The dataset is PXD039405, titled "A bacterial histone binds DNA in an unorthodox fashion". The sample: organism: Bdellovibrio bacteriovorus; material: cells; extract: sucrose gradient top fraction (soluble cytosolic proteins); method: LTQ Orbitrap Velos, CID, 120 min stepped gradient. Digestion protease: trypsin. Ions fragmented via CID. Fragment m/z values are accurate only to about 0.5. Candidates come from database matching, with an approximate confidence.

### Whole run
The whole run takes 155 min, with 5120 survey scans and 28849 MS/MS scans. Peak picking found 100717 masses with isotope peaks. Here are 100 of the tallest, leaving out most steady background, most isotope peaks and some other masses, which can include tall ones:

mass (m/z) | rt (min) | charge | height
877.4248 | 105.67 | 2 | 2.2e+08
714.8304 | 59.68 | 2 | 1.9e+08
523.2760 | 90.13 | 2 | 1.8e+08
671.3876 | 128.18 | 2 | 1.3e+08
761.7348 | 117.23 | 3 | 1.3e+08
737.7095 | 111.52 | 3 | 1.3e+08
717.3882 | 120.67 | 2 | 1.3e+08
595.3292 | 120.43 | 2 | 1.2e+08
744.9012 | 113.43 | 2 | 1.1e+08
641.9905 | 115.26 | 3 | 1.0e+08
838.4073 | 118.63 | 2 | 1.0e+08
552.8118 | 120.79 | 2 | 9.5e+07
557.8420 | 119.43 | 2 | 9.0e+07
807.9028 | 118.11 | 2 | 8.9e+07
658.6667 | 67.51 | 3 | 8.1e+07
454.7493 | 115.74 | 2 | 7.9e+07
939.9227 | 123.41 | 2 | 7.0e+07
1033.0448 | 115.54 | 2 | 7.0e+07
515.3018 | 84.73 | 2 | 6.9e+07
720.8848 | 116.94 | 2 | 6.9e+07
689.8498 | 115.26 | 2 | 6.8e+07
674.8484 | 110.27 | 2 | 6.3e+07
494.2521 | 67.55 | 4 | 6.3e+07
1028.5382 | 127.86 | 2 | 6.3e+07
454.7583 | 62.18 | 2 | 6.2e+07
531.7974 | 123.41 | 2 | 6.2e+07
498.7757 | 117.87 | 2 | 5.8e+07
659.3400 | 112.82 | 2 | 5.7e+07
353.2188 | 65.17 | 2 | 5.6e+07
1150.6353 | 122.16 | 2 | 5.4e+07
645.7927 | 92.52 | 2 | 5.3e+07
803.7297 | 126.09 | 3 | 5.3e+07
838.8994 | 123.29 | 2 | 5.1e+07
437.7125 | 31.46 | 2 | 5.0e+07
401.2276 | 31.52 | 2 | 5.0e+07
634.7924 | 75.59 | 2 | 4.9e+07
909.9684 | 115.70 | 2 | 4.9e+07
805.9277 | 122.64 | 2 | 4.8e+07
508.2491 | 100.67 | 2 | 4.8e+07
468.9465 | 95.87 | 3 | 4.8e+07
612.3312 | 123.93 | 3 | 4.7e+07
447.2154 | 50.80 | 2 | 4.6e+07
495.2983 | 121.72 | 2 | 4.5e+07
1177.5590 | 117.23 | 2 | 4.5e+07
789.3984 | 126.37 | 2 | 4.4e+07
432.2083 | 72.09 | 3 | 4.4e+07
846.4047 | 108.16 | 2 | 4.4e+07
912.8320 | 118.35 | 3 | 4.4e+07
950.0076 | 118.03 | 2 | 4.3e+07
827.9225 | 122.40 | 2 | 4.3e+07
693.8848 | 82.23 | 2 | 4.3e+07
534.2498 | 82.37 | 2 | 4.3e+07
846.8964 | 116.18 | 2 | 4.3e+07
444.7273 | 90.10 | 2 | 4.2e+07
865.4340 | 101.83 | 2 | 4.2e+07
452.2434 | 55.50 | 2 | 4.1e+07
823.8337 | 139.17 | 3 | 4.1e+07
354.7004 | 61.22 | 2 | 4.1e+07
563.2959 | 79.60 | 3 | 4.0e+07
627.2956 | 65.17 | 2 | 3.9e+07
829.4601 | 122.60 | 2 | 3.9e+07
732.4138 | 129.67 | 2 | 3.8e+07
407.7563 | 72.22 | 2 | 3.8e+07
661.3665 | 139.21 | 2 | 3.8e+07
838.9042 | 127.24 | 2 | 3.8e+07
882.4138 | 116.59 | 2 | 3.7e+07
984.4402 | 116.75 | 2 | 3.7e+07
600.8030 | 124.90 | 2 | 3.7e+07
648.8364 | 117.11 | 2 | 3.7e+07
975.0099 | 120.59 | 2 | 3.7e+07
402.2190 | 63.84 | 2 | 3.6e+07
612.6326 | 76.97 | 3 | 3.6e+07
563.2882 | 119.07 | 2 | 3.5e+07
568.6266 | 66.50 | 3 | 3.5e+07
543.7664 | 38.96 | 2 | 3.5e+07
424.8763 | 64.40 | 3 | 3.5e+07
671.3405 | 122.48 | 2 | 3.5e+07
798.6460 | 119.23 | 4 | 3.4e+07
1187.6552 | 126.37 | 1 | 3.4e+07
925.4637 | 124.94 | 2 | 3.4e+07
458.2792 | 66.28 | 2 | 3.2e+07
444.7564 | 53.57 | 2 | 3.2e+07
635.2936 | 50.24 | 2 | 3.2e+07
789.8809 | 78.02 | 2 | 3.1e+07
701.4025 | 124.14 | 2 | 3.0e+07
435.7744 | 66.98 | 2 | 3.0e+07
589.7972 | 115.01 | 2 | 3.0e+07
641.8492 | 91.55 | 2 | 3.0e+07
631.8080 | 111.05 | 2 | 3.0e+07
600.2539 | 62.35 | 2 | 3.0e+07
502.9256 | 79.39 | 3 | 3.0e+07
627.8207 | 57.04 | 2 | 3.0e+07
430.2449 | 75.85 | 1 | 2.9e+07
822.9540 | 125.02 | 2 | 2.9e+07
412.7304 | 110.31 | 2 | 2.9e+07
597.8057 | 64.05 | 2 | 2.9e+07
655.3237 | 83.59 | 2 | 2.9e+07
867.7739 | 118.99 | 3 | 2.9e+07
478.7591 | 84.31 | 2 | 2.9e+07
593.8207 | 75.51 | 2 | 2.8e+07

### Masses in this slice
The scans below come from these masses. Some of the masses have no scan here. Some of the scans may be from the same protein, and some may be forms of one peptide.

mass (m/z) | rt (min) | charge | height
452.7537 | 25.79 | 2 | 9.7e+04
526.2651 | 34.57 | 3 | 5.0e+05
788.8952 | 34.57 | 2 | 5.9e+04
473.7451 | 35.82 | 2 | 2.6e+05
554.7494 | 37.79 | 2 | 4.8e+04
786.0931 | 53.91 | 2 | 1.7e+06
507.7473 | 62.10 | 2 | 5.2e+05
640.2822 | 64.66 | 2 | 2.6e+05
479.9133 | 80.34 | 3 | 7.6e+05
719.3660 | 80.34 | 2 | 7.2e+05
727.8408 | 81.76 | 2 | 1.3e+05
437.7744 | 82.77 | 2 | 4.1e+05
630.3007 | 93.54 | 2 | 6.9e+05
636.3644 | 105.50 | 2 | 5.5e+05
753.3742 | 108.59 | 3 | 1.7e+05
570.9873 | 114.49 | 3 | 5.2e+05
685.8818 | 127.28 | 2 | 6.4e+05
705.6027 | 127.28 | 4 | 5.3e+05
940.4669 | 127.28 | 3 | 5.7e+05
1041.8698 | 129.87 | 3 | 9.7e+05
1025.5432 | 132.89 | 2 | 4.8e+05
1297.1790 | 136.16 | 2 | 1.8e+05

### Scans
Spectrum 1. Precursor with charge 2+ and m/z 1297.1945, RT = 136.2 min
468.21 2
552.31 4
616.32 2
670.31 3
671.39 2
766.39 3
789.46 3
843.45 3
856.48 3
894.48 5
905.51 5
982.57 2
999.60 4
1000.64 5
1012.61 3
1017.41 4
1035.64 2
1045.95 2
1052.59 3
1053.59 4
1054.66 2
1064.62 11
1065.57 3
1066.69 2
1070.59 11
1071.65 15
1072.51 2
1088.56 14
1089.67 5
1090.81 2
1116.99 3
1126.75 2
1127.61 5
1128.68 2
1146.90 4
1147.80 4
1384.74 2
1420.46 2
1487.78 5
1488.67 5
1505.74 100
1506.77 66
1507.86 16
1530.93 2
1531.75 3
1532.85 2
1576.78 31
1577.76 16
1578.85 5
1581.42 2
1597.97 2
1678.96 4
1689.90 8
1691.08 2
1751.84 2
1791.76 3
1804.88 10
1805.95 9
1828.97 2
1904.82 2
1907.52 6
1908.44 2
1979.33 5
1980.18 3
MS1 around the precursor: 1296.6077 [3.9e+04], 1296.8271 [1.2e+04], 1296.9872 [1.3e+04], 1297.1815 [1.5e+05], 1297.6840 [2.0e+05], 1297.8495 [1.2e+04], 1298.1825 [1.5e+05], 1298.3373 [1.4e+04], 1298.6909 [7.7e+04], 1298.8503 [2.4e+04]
Fragment annotation:
| m/z | ion |
|---|---|
| 552.31 | y4 |
| 766.39 | y6 |
| 789.46 | b7 |
| 894.48 | y7 |
| 999.60 | b9-H2O |
| 1017.41 | b9 |
| 1064.62 | y9 |
| 1065.57 | y9 13C |
| 1070.59 | b10-H2O |
| 1071.65 | b10-NH3 |
| 1072.51 | b10-NH3 13C |
| 1088.56 | b10 |
| 1089.67 | b10 13C |
| 1487.78 | y13-H2O |
| 1488.67 | y13-NH3 |
| 1505.74 | y13 |
| 1506.77 | y13 13C |
| 1576.78 | y14 |
| 1577.76 | y14 13C |
| 1689.90 | y15 |
| 1691.08 | y15 13C |
| 1804.88 | y16 |
| 1805.95 | y16 13C |
Top candidate: TLFTLNVDLAPQTDGLQTLTEFR (strong, 90%)
From: DUF3108 domain-containing protein (Bd2103, Q6MLB1)

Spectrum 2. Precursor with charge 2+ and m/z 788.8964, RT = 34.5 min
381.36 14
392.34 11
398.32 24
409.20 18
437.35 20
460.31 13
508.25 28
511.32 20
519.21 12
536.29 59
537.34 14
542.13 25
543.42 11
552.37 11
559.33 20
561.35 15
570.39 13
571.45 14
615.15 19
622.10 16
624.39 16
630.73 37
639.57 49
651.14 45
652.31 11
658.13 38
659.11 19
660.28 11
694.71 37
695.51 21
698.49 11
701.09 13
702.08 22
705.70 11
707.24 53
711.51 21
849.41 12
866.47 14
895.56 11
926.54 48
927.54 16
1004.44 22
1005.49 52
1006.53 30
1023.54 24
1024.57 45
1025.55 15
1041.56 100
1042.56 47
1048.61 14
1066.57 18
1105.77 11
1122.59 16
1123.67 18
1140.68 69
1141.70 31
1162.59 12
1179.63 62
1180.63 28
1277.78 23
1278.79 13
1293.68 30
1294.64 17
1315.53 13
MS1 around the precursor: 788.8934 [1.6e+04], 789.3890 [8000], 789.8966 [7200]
Fragment annotation:
| m/z | ion |
|---|---|
| 398.32 | y3 |
| 409.20 | a4 |
| 437.35 | b4 |
| 508.25 | a5 |
| 511.32 | y4 |
| 519.21 | b5-NH3 |
| 536.29 | b5 |
| 537.34 | b5 13C |
| 624.39 | y5 |
| 639.57 | y11 2+ |
| 711.51 | y6 |
| 849.41 | b8-NH3 |
| 866.47 | b8 |
| 926.54 | y8 |
| 927.54 | y8 13C |
| 1023.54 | y9-H2O |
| 1024.57 | y9-NH3 |
| 1025.55 | y9-NH3 13C |
| 1041.56 | y9 |
| 1042.56 | y9 13C |
| 1048.61 | b10-H2O |
| 1066.57 | b10 |
| 1122.59 | y10-H2O |
| 1140.68 | y10 |
| 1141.70 | y10 13C |
| 1162.59 | b11-NH3 |
| 1179.63 | b11 |
| 1180.63 | b11 13C |
| 1277.78 | y11 |
| 1278.79 | y11 13C |
| 1293.68 | b12 |
| 1294.64 | b12 13C |
Top candidate: GNQHVDNTSLINHK (very strong, 99%)
From: Transport protein involved in the [Fe-S] cluster assembly (sufD, Q6MRA4)

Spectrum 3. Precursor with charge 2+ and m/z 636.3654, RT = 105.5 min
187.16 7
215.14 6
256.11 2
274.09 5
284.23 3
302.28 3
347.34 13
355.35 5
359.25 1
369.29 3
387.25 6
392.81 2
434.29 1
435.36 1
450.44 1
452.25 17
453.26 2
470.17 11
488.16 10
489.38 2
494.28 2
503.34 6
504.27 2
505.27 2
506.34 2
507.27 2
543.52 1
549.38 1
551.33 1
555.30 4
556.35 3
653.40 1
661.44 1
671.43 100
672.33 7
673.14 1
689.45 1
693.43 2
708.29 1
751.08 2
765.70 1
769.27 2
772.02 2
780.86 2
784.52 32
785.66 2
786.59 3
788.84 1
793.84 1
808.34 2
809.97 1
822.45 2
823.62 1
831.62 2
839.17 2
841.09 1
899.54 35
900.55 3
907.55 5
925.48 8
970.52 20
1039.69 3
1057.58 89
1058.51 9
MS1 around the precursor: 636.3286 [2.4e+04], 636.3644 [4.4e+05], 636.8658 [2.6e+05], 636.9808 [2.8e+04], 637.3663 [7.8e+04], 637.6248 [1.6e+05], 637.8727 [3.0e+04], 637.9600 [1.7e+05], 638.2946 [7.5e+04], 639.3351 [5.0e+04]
Fragment annotation:
| m/z | ion |
|---|---|
| 187.16 | a2 |
| 215.14 | b2 |
| 274.09 | a3 |
| 284.23 | b3-H2O |
| 302.28 | b3 |
| 347.34 | y3 |
| 355.35 | b4-H2O |
| 392.81 | y8 2+ |
| 470.17 | b5-H2O |
| 488.16 | b5 |
| 503.34 | y5 |
| 504.27 | y5 13C |
| 671.43 | y7 |
| 672.33 | y7 13C |
| 784.52 | y8 |
| 785.66 | y8 13C |
| 899.54 | y9 |
| 900.55 | y9 13C |
| 907.55 | b10-H2O |
| 925.48 | b10 |
| 970.52 | y10 |
| 1039.69 | y11-H2O |
| 1057.58 | y11 |
| 1058.51 | y11 13C |
Top candidate: TLSADLPAGVSLK (very strong, 99%)
From: Transport protein involved in the [Fe-S] cluster assembly (sufD, Q6MRA4)

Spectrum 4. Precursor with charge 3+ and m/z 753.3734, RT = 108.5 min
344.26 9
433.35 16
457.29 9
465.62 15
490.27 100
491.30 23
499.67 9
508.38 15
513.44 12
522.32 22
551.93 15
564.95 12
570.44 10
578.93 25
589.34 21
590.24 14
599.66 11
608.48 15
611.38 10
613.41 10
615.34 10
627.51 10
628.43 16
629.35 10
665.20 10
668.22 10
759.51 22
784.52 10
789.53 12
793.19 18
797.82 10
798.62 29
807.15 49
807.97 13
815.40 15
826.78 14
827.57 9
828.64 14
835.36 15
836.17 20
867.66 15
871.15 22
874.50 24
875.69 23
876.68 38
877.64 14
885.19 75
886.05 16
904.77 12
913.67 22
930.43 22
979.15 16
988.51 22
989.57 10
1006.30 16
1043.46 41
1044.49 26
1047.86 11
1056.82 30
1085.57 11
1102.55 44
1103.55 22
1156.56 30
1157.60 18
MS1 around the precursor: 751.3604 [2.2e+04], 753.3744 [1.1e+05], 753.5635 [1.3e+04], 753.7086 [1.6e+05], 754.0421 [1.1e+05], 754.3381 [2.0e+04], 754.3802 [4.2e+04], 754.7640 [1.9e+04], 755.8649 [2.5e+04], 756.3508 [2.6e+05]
Fragment annotation:
| m/z | ion |
|---|---|
| 433.35 | y4 |
| 490.27 | y5 |
| 491.30 | y5 13C |
| 522.32 | b10 2+ |
| 551.93 | y11 2+ |
| 578.93 | b11 2+ |
| 589.34 | y6 |
| 608.48 | y12 2+ |
| 615.34 | b6 |
| 759.51 | y8 |
| 807.15 | b15 2+ |
| 815.40 | b8 |
| 835.36 | b16 2+ |
| 874.50 | y9 |
| 885.19 | b17 2+ |
| 913.67 | b18 2+ |
| 930.43 | b9 |
| 988.51 | y10 |
| 989.57 | y10 13C |
| 1043.46 | b10 |
| 1044.49 | b10 13C |
| 1102.55 | y11 |
| 1103.55 | y11 13C |
| 1156.56 | b11 |
| 1157.60 | b11 13C |
Top candidate: FHGSSVAEDLINNDIGVGGQTK (very strong, 99%)
From: Adenylate cyclase (cyaA, Q6MNW4)

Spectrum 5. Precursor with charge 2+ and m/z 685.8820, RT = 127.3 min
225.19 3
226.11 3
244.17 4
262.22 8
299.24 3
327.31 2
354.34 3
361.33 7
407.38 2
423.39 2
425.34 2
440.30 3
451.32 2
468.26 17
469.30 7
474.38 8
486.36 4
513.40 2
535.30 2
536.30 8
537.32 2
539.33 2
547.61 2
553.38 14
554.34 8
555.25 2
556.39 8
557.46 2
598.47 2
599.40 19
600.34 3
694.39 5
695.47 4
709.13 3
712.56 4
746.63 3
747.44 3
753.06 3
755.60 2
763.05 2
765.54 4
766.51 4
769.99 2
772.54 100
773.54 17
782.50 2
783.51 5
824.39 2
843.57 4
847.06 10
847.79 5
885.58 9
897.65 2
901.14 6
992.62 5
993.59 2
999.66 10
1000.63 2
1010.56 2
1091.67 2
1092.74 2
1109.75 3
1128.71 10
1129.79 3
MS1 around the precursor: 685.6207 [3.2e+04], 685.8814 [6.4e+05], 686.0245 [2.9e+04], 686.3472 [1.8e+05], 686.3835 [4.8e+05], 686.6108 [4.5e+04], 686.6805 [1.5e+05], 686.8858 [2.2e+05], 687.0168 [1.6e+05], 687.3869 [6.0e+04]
Fragment annotation:
| m/z | ion |
|---|---|
| 225.19 | b2-H2O |
| 244.17 | y2-H2O |
| 262.22 | y2 |
| 354.34 | b3-H2O |
| 361.33 | y3 |
| 468.26 | b4-H2O |
| 474.38 | y4 |
| 486.36 | b4 |
| 599.40 | b5 |
| 600.34 | b5 13C |
| 694.39 | b6-H2O |
| 712.56 | b6 |
| 765.54 | b7-H2O |
| 766.51 | b7-NH3 |
| 772.54 | y7 |
| 773.54 | y7 13C |
| 783.51 | b7 |
| 885.58 | y8 |
| 992.62 | b9-H2O |
| 999.66 | y9 |
| 1000.63 | y9 13C |
| 1091.67 | b10-H2O |
| 1109.75 | b10 |
| 1128.71 | y10 |
| 1129.79 | y10 13C |
Top candidate: EIENIIANLVDK (very strong, 99%)
From: Adenylate cyclase (cyaA, Q6MNW4)

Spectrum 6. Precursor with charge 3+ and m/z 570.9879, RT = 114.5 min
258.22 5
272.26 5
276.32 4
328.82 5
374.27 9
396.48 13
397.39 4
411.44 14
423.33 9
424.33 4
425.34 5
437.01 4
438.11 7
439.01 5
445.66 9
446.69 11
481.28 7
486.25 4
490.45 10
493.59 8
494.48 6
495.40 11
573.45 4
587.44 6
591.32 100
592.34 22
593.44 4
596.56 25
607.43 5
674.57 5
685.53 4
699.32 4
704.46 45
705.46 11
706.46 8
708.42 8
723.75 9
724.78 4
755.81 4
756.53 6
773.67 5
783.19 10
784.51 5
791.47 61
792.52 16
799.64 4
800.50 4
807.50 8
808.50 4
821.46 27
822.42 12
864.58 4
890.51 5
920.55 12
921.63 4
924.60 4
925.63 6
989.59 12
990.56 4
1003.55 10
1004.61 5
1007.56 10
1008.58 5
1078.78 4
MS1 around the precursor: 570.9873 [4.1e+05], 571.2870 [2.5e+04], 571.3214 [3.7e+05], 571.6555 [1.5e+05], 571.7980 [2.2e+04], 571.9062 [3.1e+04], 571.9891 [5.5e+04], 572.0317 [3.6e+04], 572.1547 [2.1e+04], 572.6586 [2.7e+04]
Fragment annotation:
| m/z | ion |
|---|---|
| 258.22 | y2-H2O |
| 276.32 | y2 |
| 396.48 | y7 2+ |
| 411.44 | b8 2+ |
| 423.33 | y3 or a4 |
| 445.66 | y8 2+ |
| 495.40 | b10-H2O 2+ |
| 591.32 | y5 |
| 592.34 | y5 13C |
| 596.56 | b12 2+ |
| 607.43 | a6 |
| 704.46 | y6 |
| 705.46 | y6 13C |
| 783.19 | b15 2+ |
| 791.47 | y7 |
| 792.52 | y7 13C |
| 799.64 | y15 2+ |
| 821.46 | b8 |
| 822.42 | b8 13C |
| 890.51 | y8 |
| 920.55 | b9 |
| 921.63 | b9 13C |
| 989.59 | b10-H2O |
| 990.56 | b10-H2O 13C |
| 1007.56 | b10 |
| 1008.58 | b10 13C |
Top candidate: ITHVALADVSLAPFEK (very strong, 99%)
From: Adenylate cyclase (cyaA, Q6MNW4)

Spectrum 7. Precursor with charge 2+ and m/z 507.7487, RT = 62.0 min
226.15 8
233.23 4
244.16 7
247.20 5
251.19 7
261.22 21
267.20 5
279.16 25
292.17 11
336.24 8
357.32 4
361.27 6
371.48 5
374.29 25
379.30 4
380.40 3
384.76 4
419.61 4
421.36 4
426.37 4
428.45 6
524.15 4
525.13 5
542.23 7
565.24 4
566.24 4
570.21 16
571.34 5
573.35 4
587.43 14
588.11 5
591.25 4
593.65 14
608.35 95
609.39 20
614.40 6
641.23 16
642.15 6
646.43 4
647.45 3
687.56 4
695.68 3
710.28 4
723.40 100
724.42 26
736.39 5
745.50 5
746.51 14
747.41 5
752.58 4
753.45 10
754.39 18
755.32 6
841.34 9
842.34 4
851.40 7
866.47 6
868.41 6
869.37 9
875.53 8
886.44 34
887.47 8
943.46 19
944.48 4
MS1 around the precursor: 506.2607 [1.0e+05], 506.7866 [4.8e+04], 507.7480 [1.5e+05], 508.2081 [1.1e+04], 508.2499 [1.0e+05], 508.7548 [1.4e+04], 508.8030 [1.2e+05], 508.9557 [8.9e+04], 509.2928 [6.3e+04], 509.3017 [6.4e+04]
Fragment annotation:
| m/z | ion |
|---|---|
| 244.16 | y2-NH3 |
| 261.22 | y2 |
| 292.17 | b3 |
| 357.32 | y3-NH3 |
| 374.29 | y3 |
| 542.23 | a5 |
| 570.21 | b5 |
| 571.34 | b5 13C |
| 608.35 | y5 |
| 609.39 | y5 13C |
| 641.23 | b6 |
| 642.15 | b6 13C |
| 723.40 | y6 |
| 724.42 | y6 13C |
| 736.39 | b7-H2O |
| 754.39 | b7 |
| 755.32 | b7 13C |
| 851.40 | b8-NH3 |
| 869.37 | y7-NH3 |
| 886.44 | y7 |
| 887.47 | y7 13C |
| 943.46 | y8 |
| 944.48 | y8 13C |
Top candidate: AGYDYALNK (very strong, 99%)
From: Transport protein involved in the [Fe-S] cluster assembly (sufD, Q6MRA4)

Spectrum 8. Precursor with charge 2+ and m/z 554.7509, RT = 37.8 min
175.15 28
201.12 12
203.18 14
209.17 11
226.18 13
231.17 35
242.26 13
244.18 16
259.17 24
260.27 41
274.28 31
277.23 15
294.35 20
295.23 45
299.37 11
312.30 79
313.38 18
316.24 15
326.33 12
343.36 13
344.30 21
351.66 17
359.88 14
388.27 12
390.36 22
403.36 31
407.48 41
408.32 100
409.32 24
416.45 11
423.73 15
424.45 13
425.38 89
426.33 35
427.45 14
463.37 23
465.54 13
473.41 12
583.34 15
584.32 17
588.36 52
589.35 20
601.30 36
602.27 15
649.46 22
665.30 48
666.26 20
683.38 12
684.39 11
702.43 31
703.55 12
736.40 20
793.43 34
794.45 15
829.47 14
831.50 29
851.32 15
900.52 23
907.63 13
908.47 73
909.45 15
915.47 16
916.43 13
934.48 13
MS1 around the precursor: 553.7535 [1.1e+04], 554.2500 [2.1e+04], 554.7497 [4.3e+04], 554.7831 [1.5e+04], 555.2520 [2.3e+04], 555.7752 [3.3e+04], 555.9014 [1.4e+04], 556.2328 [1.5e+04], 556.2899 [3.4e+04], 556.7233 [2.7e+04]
Fragment annotation:
| m/z | ion |
|---|---|
| 175.15 | y1 |
| 201.12 | b2 |
| 274.28 | y2 |
| 316.24 | b3 |
| 403.36 | y3 |
| 649.46 | y5 |
| 736.40 | y6 |
| 793.43 | y7 |
| 794.45 | y7 13C |
| 908.47 | y8 |
| 909.45 | y8 13C |
| 934.48 | b9 |
Top candidate: AEDGSM(ox)VEVR (strong, 95%)
From: Adenylate cyclase (cyaA, Q6MNW4)

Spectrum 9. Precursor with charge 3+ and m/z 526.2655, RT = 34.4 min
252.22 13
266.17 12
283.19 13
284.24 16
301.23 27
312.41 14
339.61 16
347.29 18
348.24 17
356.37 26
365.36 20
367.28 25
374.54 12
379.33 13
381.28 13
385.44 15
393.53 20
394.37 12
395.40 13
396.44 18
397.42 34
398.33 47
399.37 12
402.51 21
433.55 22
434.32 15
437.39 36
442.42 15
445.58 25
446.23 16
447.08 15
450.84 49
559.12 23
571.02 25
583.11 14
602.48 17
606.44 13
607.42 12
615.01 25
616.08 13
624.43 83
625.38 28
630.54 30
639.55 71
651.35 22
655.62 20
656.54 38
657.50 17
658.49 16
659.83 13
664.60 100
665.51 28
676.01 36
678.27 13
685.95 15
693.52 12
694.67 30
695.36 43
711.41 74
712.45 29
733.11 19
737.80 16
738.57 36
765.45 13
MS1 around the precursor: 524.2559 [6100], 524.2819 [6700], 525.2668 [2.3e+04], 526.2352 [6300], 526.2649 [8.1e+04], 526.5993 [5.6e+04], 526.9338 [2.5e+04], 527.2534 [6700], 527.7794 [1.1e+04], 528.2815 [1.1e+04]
The same neutral mass as scan 2, in a different charge state and at about the same time. The peaks in common include scan 2's b4, y3, y5, y6 and y11 2+.
Fragment annotation:
| m/z | ion |
|---|---|
| 284.24 | y2 |
| 381.28 | y3-NH3 or y10 3+ |
| 398.33 | y3 |
| 399.37 | y3 13C |
| 437.39 | b4 |
| 571.02 | y10 2+ |
| 624.43 | y5 |
| 625.38 | y5 13C |
| 639.55 | y11 2+ |
| 651.35 | b6 |
| 711.41 | y6 |
| 712.45 | y6 13C |
| 765.45 | b7 |
Top candidate: GNQHVDNTSLINHK (very strong, 99%)
From: Transport protein involved in the [Fe-S] cluster assembly (sufD, Q6MRA4)

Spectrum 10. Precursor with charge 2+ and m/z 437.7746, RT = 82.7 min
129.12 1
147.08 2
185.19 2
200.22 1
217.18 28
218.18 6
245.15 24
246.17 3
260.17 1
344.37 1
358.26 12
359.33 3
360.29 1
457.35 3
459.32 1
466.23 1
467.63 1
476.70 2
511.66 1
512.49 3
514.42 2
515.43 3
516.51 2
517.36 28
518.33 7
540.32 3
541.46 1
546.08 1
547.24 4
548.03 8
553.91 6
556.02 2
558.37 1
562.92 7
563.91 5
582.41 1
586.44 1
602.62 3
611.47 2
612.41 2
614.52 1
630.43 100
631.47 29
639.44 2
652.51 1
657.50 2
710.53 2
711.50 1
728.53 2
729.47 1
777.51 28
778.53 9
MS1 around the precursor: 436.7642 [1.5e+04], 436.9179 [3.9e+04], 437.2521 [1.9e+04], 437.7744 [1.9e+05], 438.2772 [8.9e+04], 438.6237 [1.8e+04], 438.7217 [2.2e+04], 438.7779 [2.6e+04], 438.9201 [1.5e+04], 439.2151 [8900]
Fragment annotation:
| m/z | ion |
|---|---|
| 147.08 | y1 |
| 217.18 | a2 |
| 218.18 | y2 |
| 245.15 | b2 |
| 358.26 | b3 |
| 359.33 | b3 13C |
| 457.35 | b4 |
| 517.36 | y5 |
| 518.33 | y5 13C |
| 540.32 | b5-H2O |
| 541.46 | b5-H2O 13C |
| 630.43 | y6 |
| 631.47 | y6 13C |
| 639.44 | b6-H2O |
| 657.50 | b6 |
| 710.53 | b7-H2O |
| 711.50 | b7-H2O 13C |
| 777.51 | y7 |
| 778.53 | y7 13C |
Top candidate: PFLVTVAK (very strong, 98%)
From: Transport protein involved in the [Fe-S] cluster assembly (sufD, Q6MRA4)

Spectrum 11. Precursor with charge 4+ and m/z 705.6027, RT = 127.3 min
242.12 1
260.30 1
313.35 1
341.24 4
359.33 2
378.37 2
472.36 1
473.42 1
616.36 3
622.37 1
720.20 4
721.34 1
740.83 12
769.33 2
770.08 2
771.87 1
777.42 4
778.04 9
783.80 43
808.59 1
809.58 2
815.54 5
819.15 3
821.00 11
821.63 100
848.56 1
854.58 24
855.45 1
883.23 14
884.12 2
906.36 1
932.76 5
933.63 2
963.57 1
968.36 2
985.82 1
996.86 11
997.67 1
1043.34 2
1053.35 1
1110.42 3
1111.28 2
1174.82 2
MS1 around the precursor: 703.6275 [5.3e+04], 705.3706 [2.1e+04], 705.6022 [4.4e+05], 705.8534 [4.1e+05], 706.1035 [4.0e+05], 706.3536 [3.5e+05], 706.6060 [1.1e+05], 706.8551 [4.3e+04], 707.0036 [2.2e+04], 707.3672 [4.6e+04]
Fragment annotation:
| m/z | ion |
|---|---|
| 341.24 | b4-H2O |
| 740.83 | y23 3+ |
| 783.80 | y24 3+ |
| 819.15 | y16 2+ |
| 821.00 | y25 3+ |
| 854.58 | y17 2+ |
| 883.23 | y18 2+ or y27 3+ |
| 932.76 | y19 2+ |
| 996.86 | y21 2+ |
| 1110.42 | y23 2+ |
Top candidate: DGSVIENLGAVGAVVGHELGHSIDDSGSK (very strong, 99%)
From: Metallopeptidase (Bd3547, Q6MHJ4)

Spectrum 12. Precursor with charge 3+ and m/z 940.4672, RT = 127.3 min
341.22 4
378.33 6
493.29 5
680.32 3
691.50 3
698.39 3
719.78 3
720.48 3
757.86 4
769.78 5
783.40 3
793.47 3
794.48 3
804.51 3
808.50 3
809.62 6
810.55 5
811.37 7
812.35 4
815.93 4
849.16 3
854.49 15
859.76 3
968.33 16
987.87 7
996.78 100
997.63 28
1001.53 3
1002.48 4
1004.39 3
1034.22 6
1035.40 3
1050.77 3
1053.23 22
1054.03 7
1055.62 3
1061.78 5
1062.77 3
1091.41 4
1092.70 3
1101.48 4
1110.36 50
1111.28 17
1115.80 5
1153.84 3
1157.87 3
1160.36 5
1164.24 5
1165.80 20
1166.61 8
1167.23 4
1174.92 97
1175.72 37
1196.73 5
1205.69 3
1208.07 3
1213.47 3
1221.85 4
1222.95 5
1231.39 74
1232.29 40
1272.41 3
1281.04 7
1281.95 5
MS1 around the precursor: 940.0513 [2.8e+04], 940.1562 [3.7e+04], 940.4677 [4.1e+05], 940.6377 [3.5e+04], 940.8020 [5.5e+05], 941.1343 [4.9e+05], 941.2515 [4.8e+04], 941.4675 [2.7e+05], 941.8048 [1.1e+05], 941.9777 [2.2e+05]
Fragment annotation:
| m/z | ion |
|---|---|
| 341.22 | b4-H2O |
| 378.33 | y4 |
| 493.29 | y5 |
| 698.39 | b7-NH3 |
| 808.50 | y8 |
| 854.49 | y17 2+ or y26 3+ |
| 968.33 | y20 2+ |
| 996.78 | y21 2+ |
| 1002.48 | y10 |
| 1053.23 | y22 2+ |
| 1055.62 | b11 |
| 1110.36 | y23 2+ |
| 1164.24 | b24 2+ |
| 1165.80 | y24-H2O 2+ or b13-H2O |
| 1174.92 | y24 2+ |
| 1221.85 | b25 2+ |
| 1231.39 | y25 2+ |
Top candidate: DGSVIENLGAVGAVVGHELGHSIDDSGSK (very strong, 99%)
From: Metallopeptidase (Bd3547, Q6MHJ4)

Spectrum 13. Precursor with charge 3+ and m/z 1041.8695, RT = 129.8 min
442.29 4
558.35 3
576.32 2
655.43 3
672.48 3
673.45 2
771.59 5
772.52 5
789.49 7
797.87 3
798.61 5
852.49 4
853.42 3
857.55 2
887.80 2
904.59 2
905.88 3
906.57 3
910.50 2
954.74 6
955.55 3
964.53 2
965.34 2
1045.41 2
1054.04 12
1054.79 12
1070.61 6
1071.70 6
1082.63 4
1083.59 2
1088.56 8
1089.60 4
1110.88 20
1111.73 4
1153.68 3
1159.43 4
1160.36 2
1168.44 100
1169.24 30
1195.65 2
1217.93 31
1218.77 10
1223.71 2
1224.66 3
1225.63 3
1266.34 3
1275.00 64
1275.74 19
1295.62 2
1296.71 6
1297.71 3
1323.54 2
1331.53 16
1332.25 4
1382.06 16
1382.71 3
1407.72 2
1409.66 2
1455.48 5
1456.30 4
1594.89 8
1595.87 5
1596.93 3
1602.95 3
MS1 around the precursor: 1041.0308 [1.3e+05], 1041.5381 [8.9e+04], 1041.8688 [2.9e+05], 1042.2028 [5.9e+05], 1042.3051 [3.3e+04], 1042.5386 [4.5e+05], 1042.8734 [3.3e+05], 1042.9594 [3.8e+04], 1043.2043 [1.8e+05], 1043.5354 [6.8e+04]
Against scan 1, this peptide measures about 530.21 Da heavier. Recurring here: that scan's b7 and b10. Moved by the same mass: scan 1's y4 to 1082.63 (y9 here), y9 to 1594.89 (y14 here).
Fragment annotation:
| m/z | ion |
|---|---|
| 558.35 | b5-H2O |
| 576.32 | b5 |
| 672.48 | b6-H2O |
| 771.59 | b7-H2O |
| 789.49 | b7 |
| 797.87 | y14 2+ |
| 852.49 | y7 |
| 853.42 | y7 13C |
| 904.59 | b8 |
| 1054.04 | y19 2+ |
| 1070.61 | b10-H2O |
| 1082.63 | y9 |
| 1083.59 | y9 13C |
| 1088.56 | b10 |
| 1089.60 | b10 13C |
| 1110.88 | y20 2+ |
| 1168.44 | y21 2+ |
| 1195.65 | y10 |
| 1217.93 | y22 2+ |
| 1275.00 | y23 2+ |
| 1331.53 | y24 2+ |
| 1382.06 | y25 2+ |
| 1407.72 | y12-NH3 |
| 1455.48 | y26 2+ |
| 1594.89 | y14 |
| 1595.87 | y14 13C |
Top candidate: TLFTLNVDLAPQTDGLQTLTEFRDTEGK (very strong, 99%)
From: DUF3108 domain-containing protein (Bd2103, Q6MLB1)

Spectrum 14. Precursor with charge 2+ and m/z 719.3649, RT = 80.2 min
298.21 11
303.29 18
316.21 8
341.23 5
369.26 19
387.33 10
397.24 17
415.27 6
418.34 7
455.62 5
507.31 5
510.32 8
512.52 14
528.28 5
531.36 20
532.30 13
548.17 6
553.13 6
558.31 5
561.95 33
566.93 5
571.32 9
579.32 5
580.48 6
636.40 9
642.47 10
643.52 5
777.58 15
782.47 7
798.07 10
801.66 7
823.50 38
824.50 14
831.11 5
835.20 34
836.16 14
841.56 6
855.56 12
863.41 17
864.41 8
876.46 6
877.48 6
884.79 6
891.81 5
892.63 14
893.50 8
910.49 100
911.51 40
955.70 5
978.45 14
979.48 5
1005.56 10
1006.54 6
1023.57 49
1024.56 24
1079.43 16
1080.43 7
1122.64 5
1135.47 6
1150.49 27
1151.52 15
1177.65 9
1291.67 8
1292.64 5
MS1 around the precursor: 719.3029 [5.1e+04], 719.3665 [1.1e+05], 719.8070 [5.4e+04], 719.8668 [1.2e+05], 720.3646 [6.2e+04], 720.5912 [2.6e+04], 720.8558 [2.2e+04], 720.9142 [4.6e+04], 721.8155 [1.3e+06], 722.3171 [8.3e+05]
Fragment annotation:
| m/z | ion |
|---|---|
| 298.21 | b3-H2O |
| 303.29 | y2 |
| 316.21 | b3 |
| 397.24 | b4-H2O |
| 415.27 | b4 |
| 418.34 | y3 |
| 510.32 | b5-H2O |
| 512.52 | y8 2+ |
| 528.28 | b5 |
| 531.36 | y4 |
| 561.95 | y9 2+ |
| 642.47 | y5-H2O |
| 643.52 | y5-H2O 13C |
| 823.50 | y6 |
| 824.50 | y6 13C |
| 910.49 | y7 |
| 911.51 | y7 13C |
| 1005.56 | y8-H2O |
| 1023.57 | y8 |
| 1024.56 | y8 13C |
| 1122.64 | y9 |
| 1135.47 | b10 |
Top candidate: EADVLSYEIDRK (very strong, 99%)
From: DUF3108 domain-containing protein (Bd2103, Q6MLB1)

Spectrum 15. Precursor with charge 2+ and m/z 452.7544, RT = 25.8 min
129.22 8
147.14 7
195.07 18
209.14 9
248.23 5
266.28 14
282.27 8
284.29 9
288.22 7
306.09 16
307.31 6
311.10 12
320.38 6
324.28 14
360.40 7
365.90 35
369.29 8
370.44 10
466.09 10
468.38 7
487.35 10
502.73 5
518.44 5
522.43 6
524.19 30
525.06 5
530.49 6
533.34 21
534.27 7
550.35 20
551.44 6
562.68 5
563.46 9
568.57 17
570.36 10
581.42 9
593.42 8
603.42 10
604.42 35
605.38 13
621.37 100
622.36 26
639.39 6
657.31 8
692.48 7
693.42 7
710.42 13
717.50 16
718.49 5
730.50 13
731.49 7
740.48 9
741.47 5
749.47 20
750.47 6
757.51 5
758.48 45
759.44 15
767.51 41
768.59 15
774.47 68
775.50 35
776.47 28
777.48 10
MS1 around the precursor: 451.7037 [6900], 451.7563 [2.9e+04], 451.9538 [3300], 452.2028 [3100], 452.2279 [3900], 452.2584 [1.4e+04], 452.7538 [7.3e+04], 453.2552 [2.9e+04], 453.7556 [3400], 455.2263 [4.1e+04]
Fragment annotation:
| m/z | ion |
|---|---|
| 129.22 | y1-H2O |
| 147.14 | y1 |
| 195.07 | b2 |
| 266.28 | y2-H2O |
| 284.29 | y2 |
| 306.09 | b3-H2O |
| 324.28 | b3 |
| 468.38 | y4 |
| 550.35 | b5 |
| 551.44 | b5 13C |
| 563.46 | y5-H2O |
| 581.42 | y5 |
| 593.42 | a6 |
| 603.42 | b6-H2O |
| 621.37 | b6 |
| 622.36 | b6 13C |
| 692.48 | y6-H2O |
| 693.42 | y6-NH3 |
| 710.42 | y6 |
| 740.48 | b7-H2O |
| 741.47 | b7-H2O 13C |
| 749.47 | y7-H2O |
| 758.48 | b7 |
| 759.44 | b7 13C |
| 767.51 | y7 |
| 768.59 | y7 13C |
Top candidate: HGELLAHK (very strong, 99%)
From: Adenylate cyclase (cyaA, Q6MNW4)

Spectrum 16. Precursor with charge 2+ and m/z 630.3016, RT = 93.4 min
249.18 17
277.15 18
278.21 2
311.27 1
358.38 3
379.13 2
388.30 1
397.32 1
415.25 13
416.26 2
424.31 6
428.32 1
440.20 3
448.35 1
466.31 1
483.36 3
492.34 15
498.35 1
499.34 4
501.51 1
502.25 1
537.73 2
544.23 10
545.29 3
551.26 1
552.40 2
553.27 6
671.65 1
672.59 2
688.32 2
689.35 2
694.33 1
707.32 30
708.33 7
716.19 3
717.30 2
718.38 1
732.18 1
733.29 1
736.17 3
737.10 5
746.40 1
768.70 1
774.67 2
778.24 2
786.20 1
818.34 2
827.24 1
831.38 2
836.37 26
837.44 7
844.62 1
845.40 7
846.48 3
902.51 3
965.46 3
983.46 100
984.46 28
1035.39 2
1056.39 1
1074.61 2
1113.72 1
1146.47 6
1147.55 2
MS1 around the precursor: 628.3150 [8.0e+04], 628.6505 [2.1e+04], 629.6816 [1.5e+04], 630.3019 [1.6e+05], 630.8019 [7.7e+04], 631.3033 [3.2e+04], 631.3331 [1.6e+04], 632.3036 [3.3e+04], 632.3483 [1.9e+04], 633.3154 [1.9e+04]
Fragment annotation:
| m/z | ion |
|---|---|
| 249.18 | a2 |
| 277.15 | b2 |
| 358.38 | y4 |
| 415.25 | y5 |
| 416.26 | y5 13C |
| 424.31 | b3 |
| 483.36 | y9-H2O 2+ |
| 492.34 | y9 2+ |
| 544.23 | y6 |
| 545.29 | y6 13C |
| 553.27 | b4 |
| 707.32 | y7 |
| 708.33 | y7 13C |
| 716.19 | b5 |
| 836.37 | y8 |
| 837.44 | y8 13C |
| 845.40 | b6 |
| 846.48 | b6 13C |
| 902.51 | b7 |
| 965.46 | y9-H2O |
| 983.46 | y9 |
| 984.46 | y9 13C |
| 1146.47 | y10 |
| 1147.55 | y10 13C |
Top candidate: IYFEYEGPGGK (very strong, 99%)
From: DUF3108 domain-containing protein (Bd2103, Q6MLB1)

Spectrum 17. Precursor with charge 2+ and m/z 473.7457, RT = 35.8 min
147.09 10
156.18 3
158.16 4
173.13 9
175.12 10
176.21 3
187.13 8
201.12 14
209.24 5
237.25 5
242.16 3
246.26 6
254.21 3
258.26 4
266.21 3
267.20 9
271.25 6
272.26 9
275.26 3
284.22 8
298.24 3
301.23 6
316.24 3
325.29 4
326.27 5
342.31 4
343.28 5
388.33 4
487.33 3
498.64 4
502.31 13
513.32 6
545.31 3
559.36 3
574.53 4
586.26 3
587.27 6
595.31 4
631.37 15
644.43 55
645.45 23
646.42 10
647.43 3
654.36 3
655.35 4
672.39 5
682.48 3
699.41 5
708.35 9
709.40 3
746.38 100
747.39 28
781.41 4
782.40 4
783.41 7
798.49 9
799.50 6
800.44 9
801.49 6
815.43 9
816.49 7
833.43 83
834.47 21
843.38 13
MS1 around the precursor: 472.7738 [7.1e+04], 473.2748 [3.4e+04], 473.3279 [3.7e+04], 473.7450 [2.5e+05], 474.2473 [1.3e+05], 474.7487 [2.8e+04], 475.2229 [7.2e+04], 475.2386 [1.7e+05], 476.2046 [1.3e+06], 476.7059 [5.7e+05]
Fragment annotation:
| m/z | ion |
|---|---|
| 147.09 | y1 |
| 173.13 | a2 |
| 201.12 | b2 |
| 275.26 | y2 |
| 298.24 | b3-H2O |
| 388.33 | y3 |
| 502.31 | y4 |
| 559.36 | b5 |
| 631.37 | y5 |
| 654.36 | b6-H2O |
| 655.35 | b6-NH3 |
| 672.39 | b6 |
| 746.38 | y6 |
| 747.39 | y6 13C |
| 782.40 | b7-H2O |
| 783.41 | b7-NH3 |
| 800.44 | b7 |
| 815.43 | y7-H2O |
| 833.43 | y7 |
| 834.47 | y7 13C |
Top candidate: ISDENIQK (very strong, 99%)
From: Transport protein involved in the [Fe-S] cluster assembly (sufD, Q6MRA4)

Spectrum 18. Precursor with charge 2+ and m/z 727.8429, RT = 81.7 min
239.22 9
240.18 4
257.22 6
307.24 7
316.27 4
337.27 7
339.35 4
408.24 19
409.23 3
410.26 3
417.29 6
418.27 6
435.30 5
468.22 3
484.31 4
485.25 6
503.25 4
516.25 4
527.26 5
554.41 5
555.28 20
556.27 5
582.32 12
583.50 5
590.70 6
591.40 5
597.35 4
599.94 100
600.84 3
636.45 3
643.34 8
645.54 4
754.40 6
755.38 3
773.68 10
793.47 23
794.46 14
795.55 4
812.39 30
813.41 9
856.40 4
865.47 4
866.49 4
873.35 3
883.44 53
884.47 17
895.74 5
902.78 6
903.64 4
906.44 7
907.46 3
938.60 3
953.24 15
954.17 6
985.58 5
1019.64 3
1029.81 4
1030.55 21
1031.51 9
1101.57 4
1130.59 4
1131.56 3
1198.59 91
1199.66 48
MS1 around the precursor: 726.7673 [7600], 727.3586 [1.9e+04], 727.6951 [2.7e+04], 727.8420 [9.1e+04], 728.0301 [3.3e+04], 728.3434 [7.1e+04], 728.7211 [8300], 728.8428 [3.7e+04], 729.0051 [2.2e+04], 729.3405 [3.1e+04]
Fragment annotation:
| m/z | ion |
|---|---|
| 239.22 | b2-H2O |
| 257.22 | b2 |
| 307.24 | y2 |
| 337.27 | b3-NH3 |
| 408.24 | b4-NH3 |
| 409.23 | b4-NH3 13C |
| 417.29 | y3-H2O |
| 418.27 | y3-NH3 |
| 435.30 | y3 |
| 554.41 | b5-H2O |
| 555.28 | b5-NH3 |
| 556.27 | b5-NH3 13C |
| 582.32 | y4 |
| 583.50 | y4 13C |
| 599.94 | y10 2+ |
| 643.34 | b6 |
| 754.40 | b7-H2O |
| 812.39 | y6 |
| 813.41 | y6 13C |
| 856.40 | b8-NH3 |
| 865.47 | y7-H2O |
| 873.35 | b8 |
| 883.44 | y7 |
| 884.47 | y7 13C |
| 1030.55 | y8 |
| 1031.51 | y8 13C |
| 1101.57 | y9 |
| 1130.59 | b10-H2O |
| 1198.59 | y10 |
| 1199.66 | y10 13C |
Top candidate: QQPAFAETFQC(cam)K (very strong, 99%)
From: Metallopeptidase (Bd3547, Q6MHJ4)

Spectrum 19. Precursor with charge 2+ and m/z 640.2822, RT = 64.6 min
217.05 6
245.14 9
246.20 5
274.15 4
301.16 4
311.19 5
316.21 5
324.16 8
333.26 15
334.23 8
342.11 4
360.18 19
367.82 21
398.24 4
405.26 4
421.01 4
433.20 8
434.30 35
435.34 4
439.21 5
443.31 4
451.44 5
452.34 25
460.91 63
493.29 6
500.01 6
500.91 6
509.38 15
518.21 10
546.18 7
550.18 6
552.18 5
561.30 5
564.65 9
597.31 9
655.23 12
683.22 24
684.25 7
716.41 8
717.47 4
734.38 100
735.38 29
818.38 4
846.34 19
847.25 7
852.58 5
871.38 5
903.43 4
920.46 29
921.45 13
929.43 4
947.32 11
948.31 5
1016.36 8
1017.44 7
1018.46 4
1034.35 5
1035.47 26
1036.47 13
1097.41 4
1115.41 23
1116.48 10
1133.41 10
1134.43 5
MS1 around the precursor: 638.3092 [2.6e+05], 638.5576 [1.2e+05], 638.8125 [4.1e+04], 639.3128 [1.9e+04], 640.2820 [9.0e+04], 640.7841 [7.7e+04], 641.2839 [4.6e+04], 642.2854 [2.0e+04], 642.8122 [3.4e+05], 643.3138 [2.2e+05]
Fragment annotation:
| m/z | ion |
|---|---|
| 217.05 | a2 |
| 245.14 | b2 |
| 246.20 | y2 |
| 316.21 | y3-NH3 |
| 333.26 | y3 |
| 342.11 | b3-H2O |
| 360.18 | b3 |
| 367.82 | y6 2+ |
| 434.30 | y4 |
| 435.34 | y4 13C |
| 460.91 | y7 2+ |
| 509.38 | y8-H2O 2+ |
| 518.21 | a4 or y8 2+ |
| 546.18 | b4 |
| 597.31 | y5 |
| 655.23 | a5 |
| 683.22 | b5 |
| 684.25 | b5 13C |
| 716.41 | y6-H2O |
| 717.47 | y6-H2O 13C |
| 734.38 | y6 |
| 735.38 | y6 13C |
| 818.38 | a6 |
| 846.34 | b6 |
| 847.25 | b6 13C |
| 903.43 | y7-NH3 |
| 920.46 | y7 |
| 921.45 | y7 13C |
| 929.43 | b7-H2O |
| 947.32 | b7 |
| 948.31 | b7 13C |
| 1016.36 | b8-H2O |
| 1034.35 | b8 |
| 1035.47 | y8 |
| 1036.47 | y8 13C |
| 1115.41 | b9-H2O |
| 1116.48 | b9-H2O 13C |
| 1133.41 | b9 |
| 1134.43 | b9 13C |
Top candidate: DEDWHYTSVK (very strong, 99%)
From: Transport protein involved in the [Fe-S] cluster assembly (sufD, Q6MRA4)

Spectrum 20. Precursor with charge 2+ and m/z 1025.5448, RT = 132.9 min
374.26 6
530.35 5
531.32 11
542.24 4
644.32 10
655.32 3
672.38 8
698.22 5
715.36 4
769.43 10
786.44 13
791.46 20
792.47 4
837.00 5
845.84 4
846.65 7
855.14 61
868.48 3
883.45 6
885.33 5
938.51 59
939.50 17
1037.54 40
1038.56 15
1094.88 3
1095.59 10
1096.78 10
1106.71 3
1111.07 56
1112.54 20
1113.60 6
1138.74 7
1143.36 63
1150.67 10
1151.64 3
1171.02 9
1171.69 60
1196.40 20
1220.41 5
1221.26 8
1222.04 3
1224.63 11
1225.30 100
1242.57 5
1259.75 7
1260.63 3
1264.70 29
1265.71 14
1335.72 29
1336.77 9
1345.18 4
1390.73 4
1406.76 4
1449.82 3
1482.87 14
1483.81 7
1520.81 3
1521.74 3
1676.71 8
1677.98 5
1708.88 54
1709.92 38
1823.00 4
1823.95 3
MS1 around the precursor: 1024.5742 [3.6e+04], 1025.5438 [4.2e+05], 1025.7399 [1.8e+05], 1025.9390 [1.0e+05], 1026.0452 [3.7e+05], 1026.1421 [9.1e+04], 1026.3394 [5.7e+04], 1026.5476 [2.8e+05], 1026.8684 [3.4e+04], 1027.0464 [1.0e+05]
Fragment annotation:
| m/z | ion |
|---|---|
| 374.26 | y3 |
| 530.35 | y5 |
| 644.32 | y6 |
| 698.22 | b6-NH3 |
| 715.36 | b6 |
| 769.43 | b7-NH3 |
| 786.44 | b7 |
| 791.46 | y7 |
| 792.47 | y7 13C |
| 855.14 | y15 2+ |
| 883.45 | b8-NH3 |
| 938.51 | y8 |
| 939.50 | y8 13C |
| 1037.54 | y9 |
| 1038.56 | y9 13C |
| 1095.59 | b10-NH3 |
| 1112.54 | b10 |
| 1113.60 | b10 13C |
| 1150.67 | y10 |
| 1151.64 | y10 13C |
| 1242.57 | b11-NH3 |
| 1259.75 | b11 |
| 1260.63 | b11 13C |
| 1264.70 | y11 |
| 1265.71 | y11 13C |
| 1335.72 | y12 |
| 1336.77 | y12 13C |
| 1406.76 | b12 |
| 1482.87 | y13 |
| 1483.81 | y13 13C |
| 1520.81 | b13 |
| 1521.74 | b13 13C |
| 1676.71 | b15 |
| 1708.88 | y15 |
| 1709.92 | y15 13C |
| 1823.00 | y16 |
| 1823.95 | y16 13C |
Top candidate: NLNPEFANIVFFNGVLNK (very strong, 99%)
From: Transport protein involved in the [Fe-S] cluster assembly (sufD, Q6MRA4)

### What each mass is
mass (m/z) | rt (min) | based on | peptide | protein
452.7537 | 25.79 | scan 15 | HGELLAHK | cyaA
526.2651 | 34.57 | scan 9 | GNQHVDNTSLINHK | sufD
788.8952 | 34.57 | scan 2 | GNQHVDNTSLINHK | sufD
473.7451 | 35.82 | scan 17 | ISDENIQK | sufD
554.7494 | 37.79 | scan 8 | AEDGSM(ox)VEVR | cyaA
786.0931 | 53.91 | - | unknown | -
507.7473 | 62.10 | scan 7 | AGYDYALNK | sufD
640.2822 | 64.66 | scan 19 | DEDWHYTSVK | sufD
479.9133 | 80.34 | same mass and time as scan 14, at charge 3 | EADVLSYEIDRK | DUF3108 domain-containing protein (Q6MLB1)
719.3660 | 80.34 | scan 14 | EADVLSYEIDRK | DUF3108 domain-containing protein (Q6MLB1)
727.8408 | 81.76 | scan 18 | QQPAFAETFQC(cam)K | Metallopeptidase (Q6MHJ4)
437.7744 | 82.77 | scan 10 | PFLVTVAK | sufD
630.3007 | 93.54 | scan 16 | IYFEYEGPGGK | DUF3108 domain-containing protein (Q6MLB1)
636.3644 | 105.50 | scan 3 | TLSADLPAGVSLK | sufD
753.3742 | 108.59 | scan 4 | FHGSSVAEDLINNDIGVGGQTK | cyaA
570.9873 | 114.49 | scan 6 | ITHVALADVSLAPFEK | cyaA
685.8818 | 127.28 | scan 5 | EIENIIANLVDK | cyaA
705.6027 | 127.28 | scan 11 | DGSVIENLGAVGAVVGHELGHSIDDSGSK | Metallopeptidase (Q6MHJ4)
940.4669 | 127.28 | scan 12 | DGSVIENLGAVGAVVGHELGHSIDDSGSK | Metallopeptidase (Q6MHJ4)
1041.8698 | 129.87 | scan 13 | TLFTLNVDLAPQTDGLQTLTEFRDTEGK | DUF3108 domain-containing protein (Q6MLB1)
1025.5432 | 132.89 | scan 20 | NLNPEFANIVFFNGVLNK | sufD
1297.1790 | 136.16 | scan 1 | TLFTLNVDLAPQTDGLQTLTEFR | DUF3108 domain-containing protein (Q6MLB1)

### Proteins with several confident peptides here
- Scans 1, 13, 14 and 16: 4 peptides of DUF3108 domain-containing protein (Bd2103, Q6MLB1). These scans cover residues 51-78, 89-100 and 115-125 of its 255 residues.
- Scans 2, 3, 7, 9, 10, 17, 19 and 20: 7 peptides of Transport protein involved in the [Fe-S] cluster assembly (sufD, Q6MRA4). These scans cover residues 26-34, 41-50, 78-108, 132-139, 272-285 and 395-402 of its 419 residues.
- Scans 4, 5, 6, 8 and 15: 5 peptides of Adenylate cyclase (cyaA, Q6MNW4). These scans cover residues 54-65, 179-194, 210-217, 373-394 and 580-589 of its 609 residues.
- Scans 11, 12 and 18: 2 peptides of Metallopeptidase (Bd3547, Q6MHJ4). These scans cover residues 496-524 and 635-646 of its 662 residues.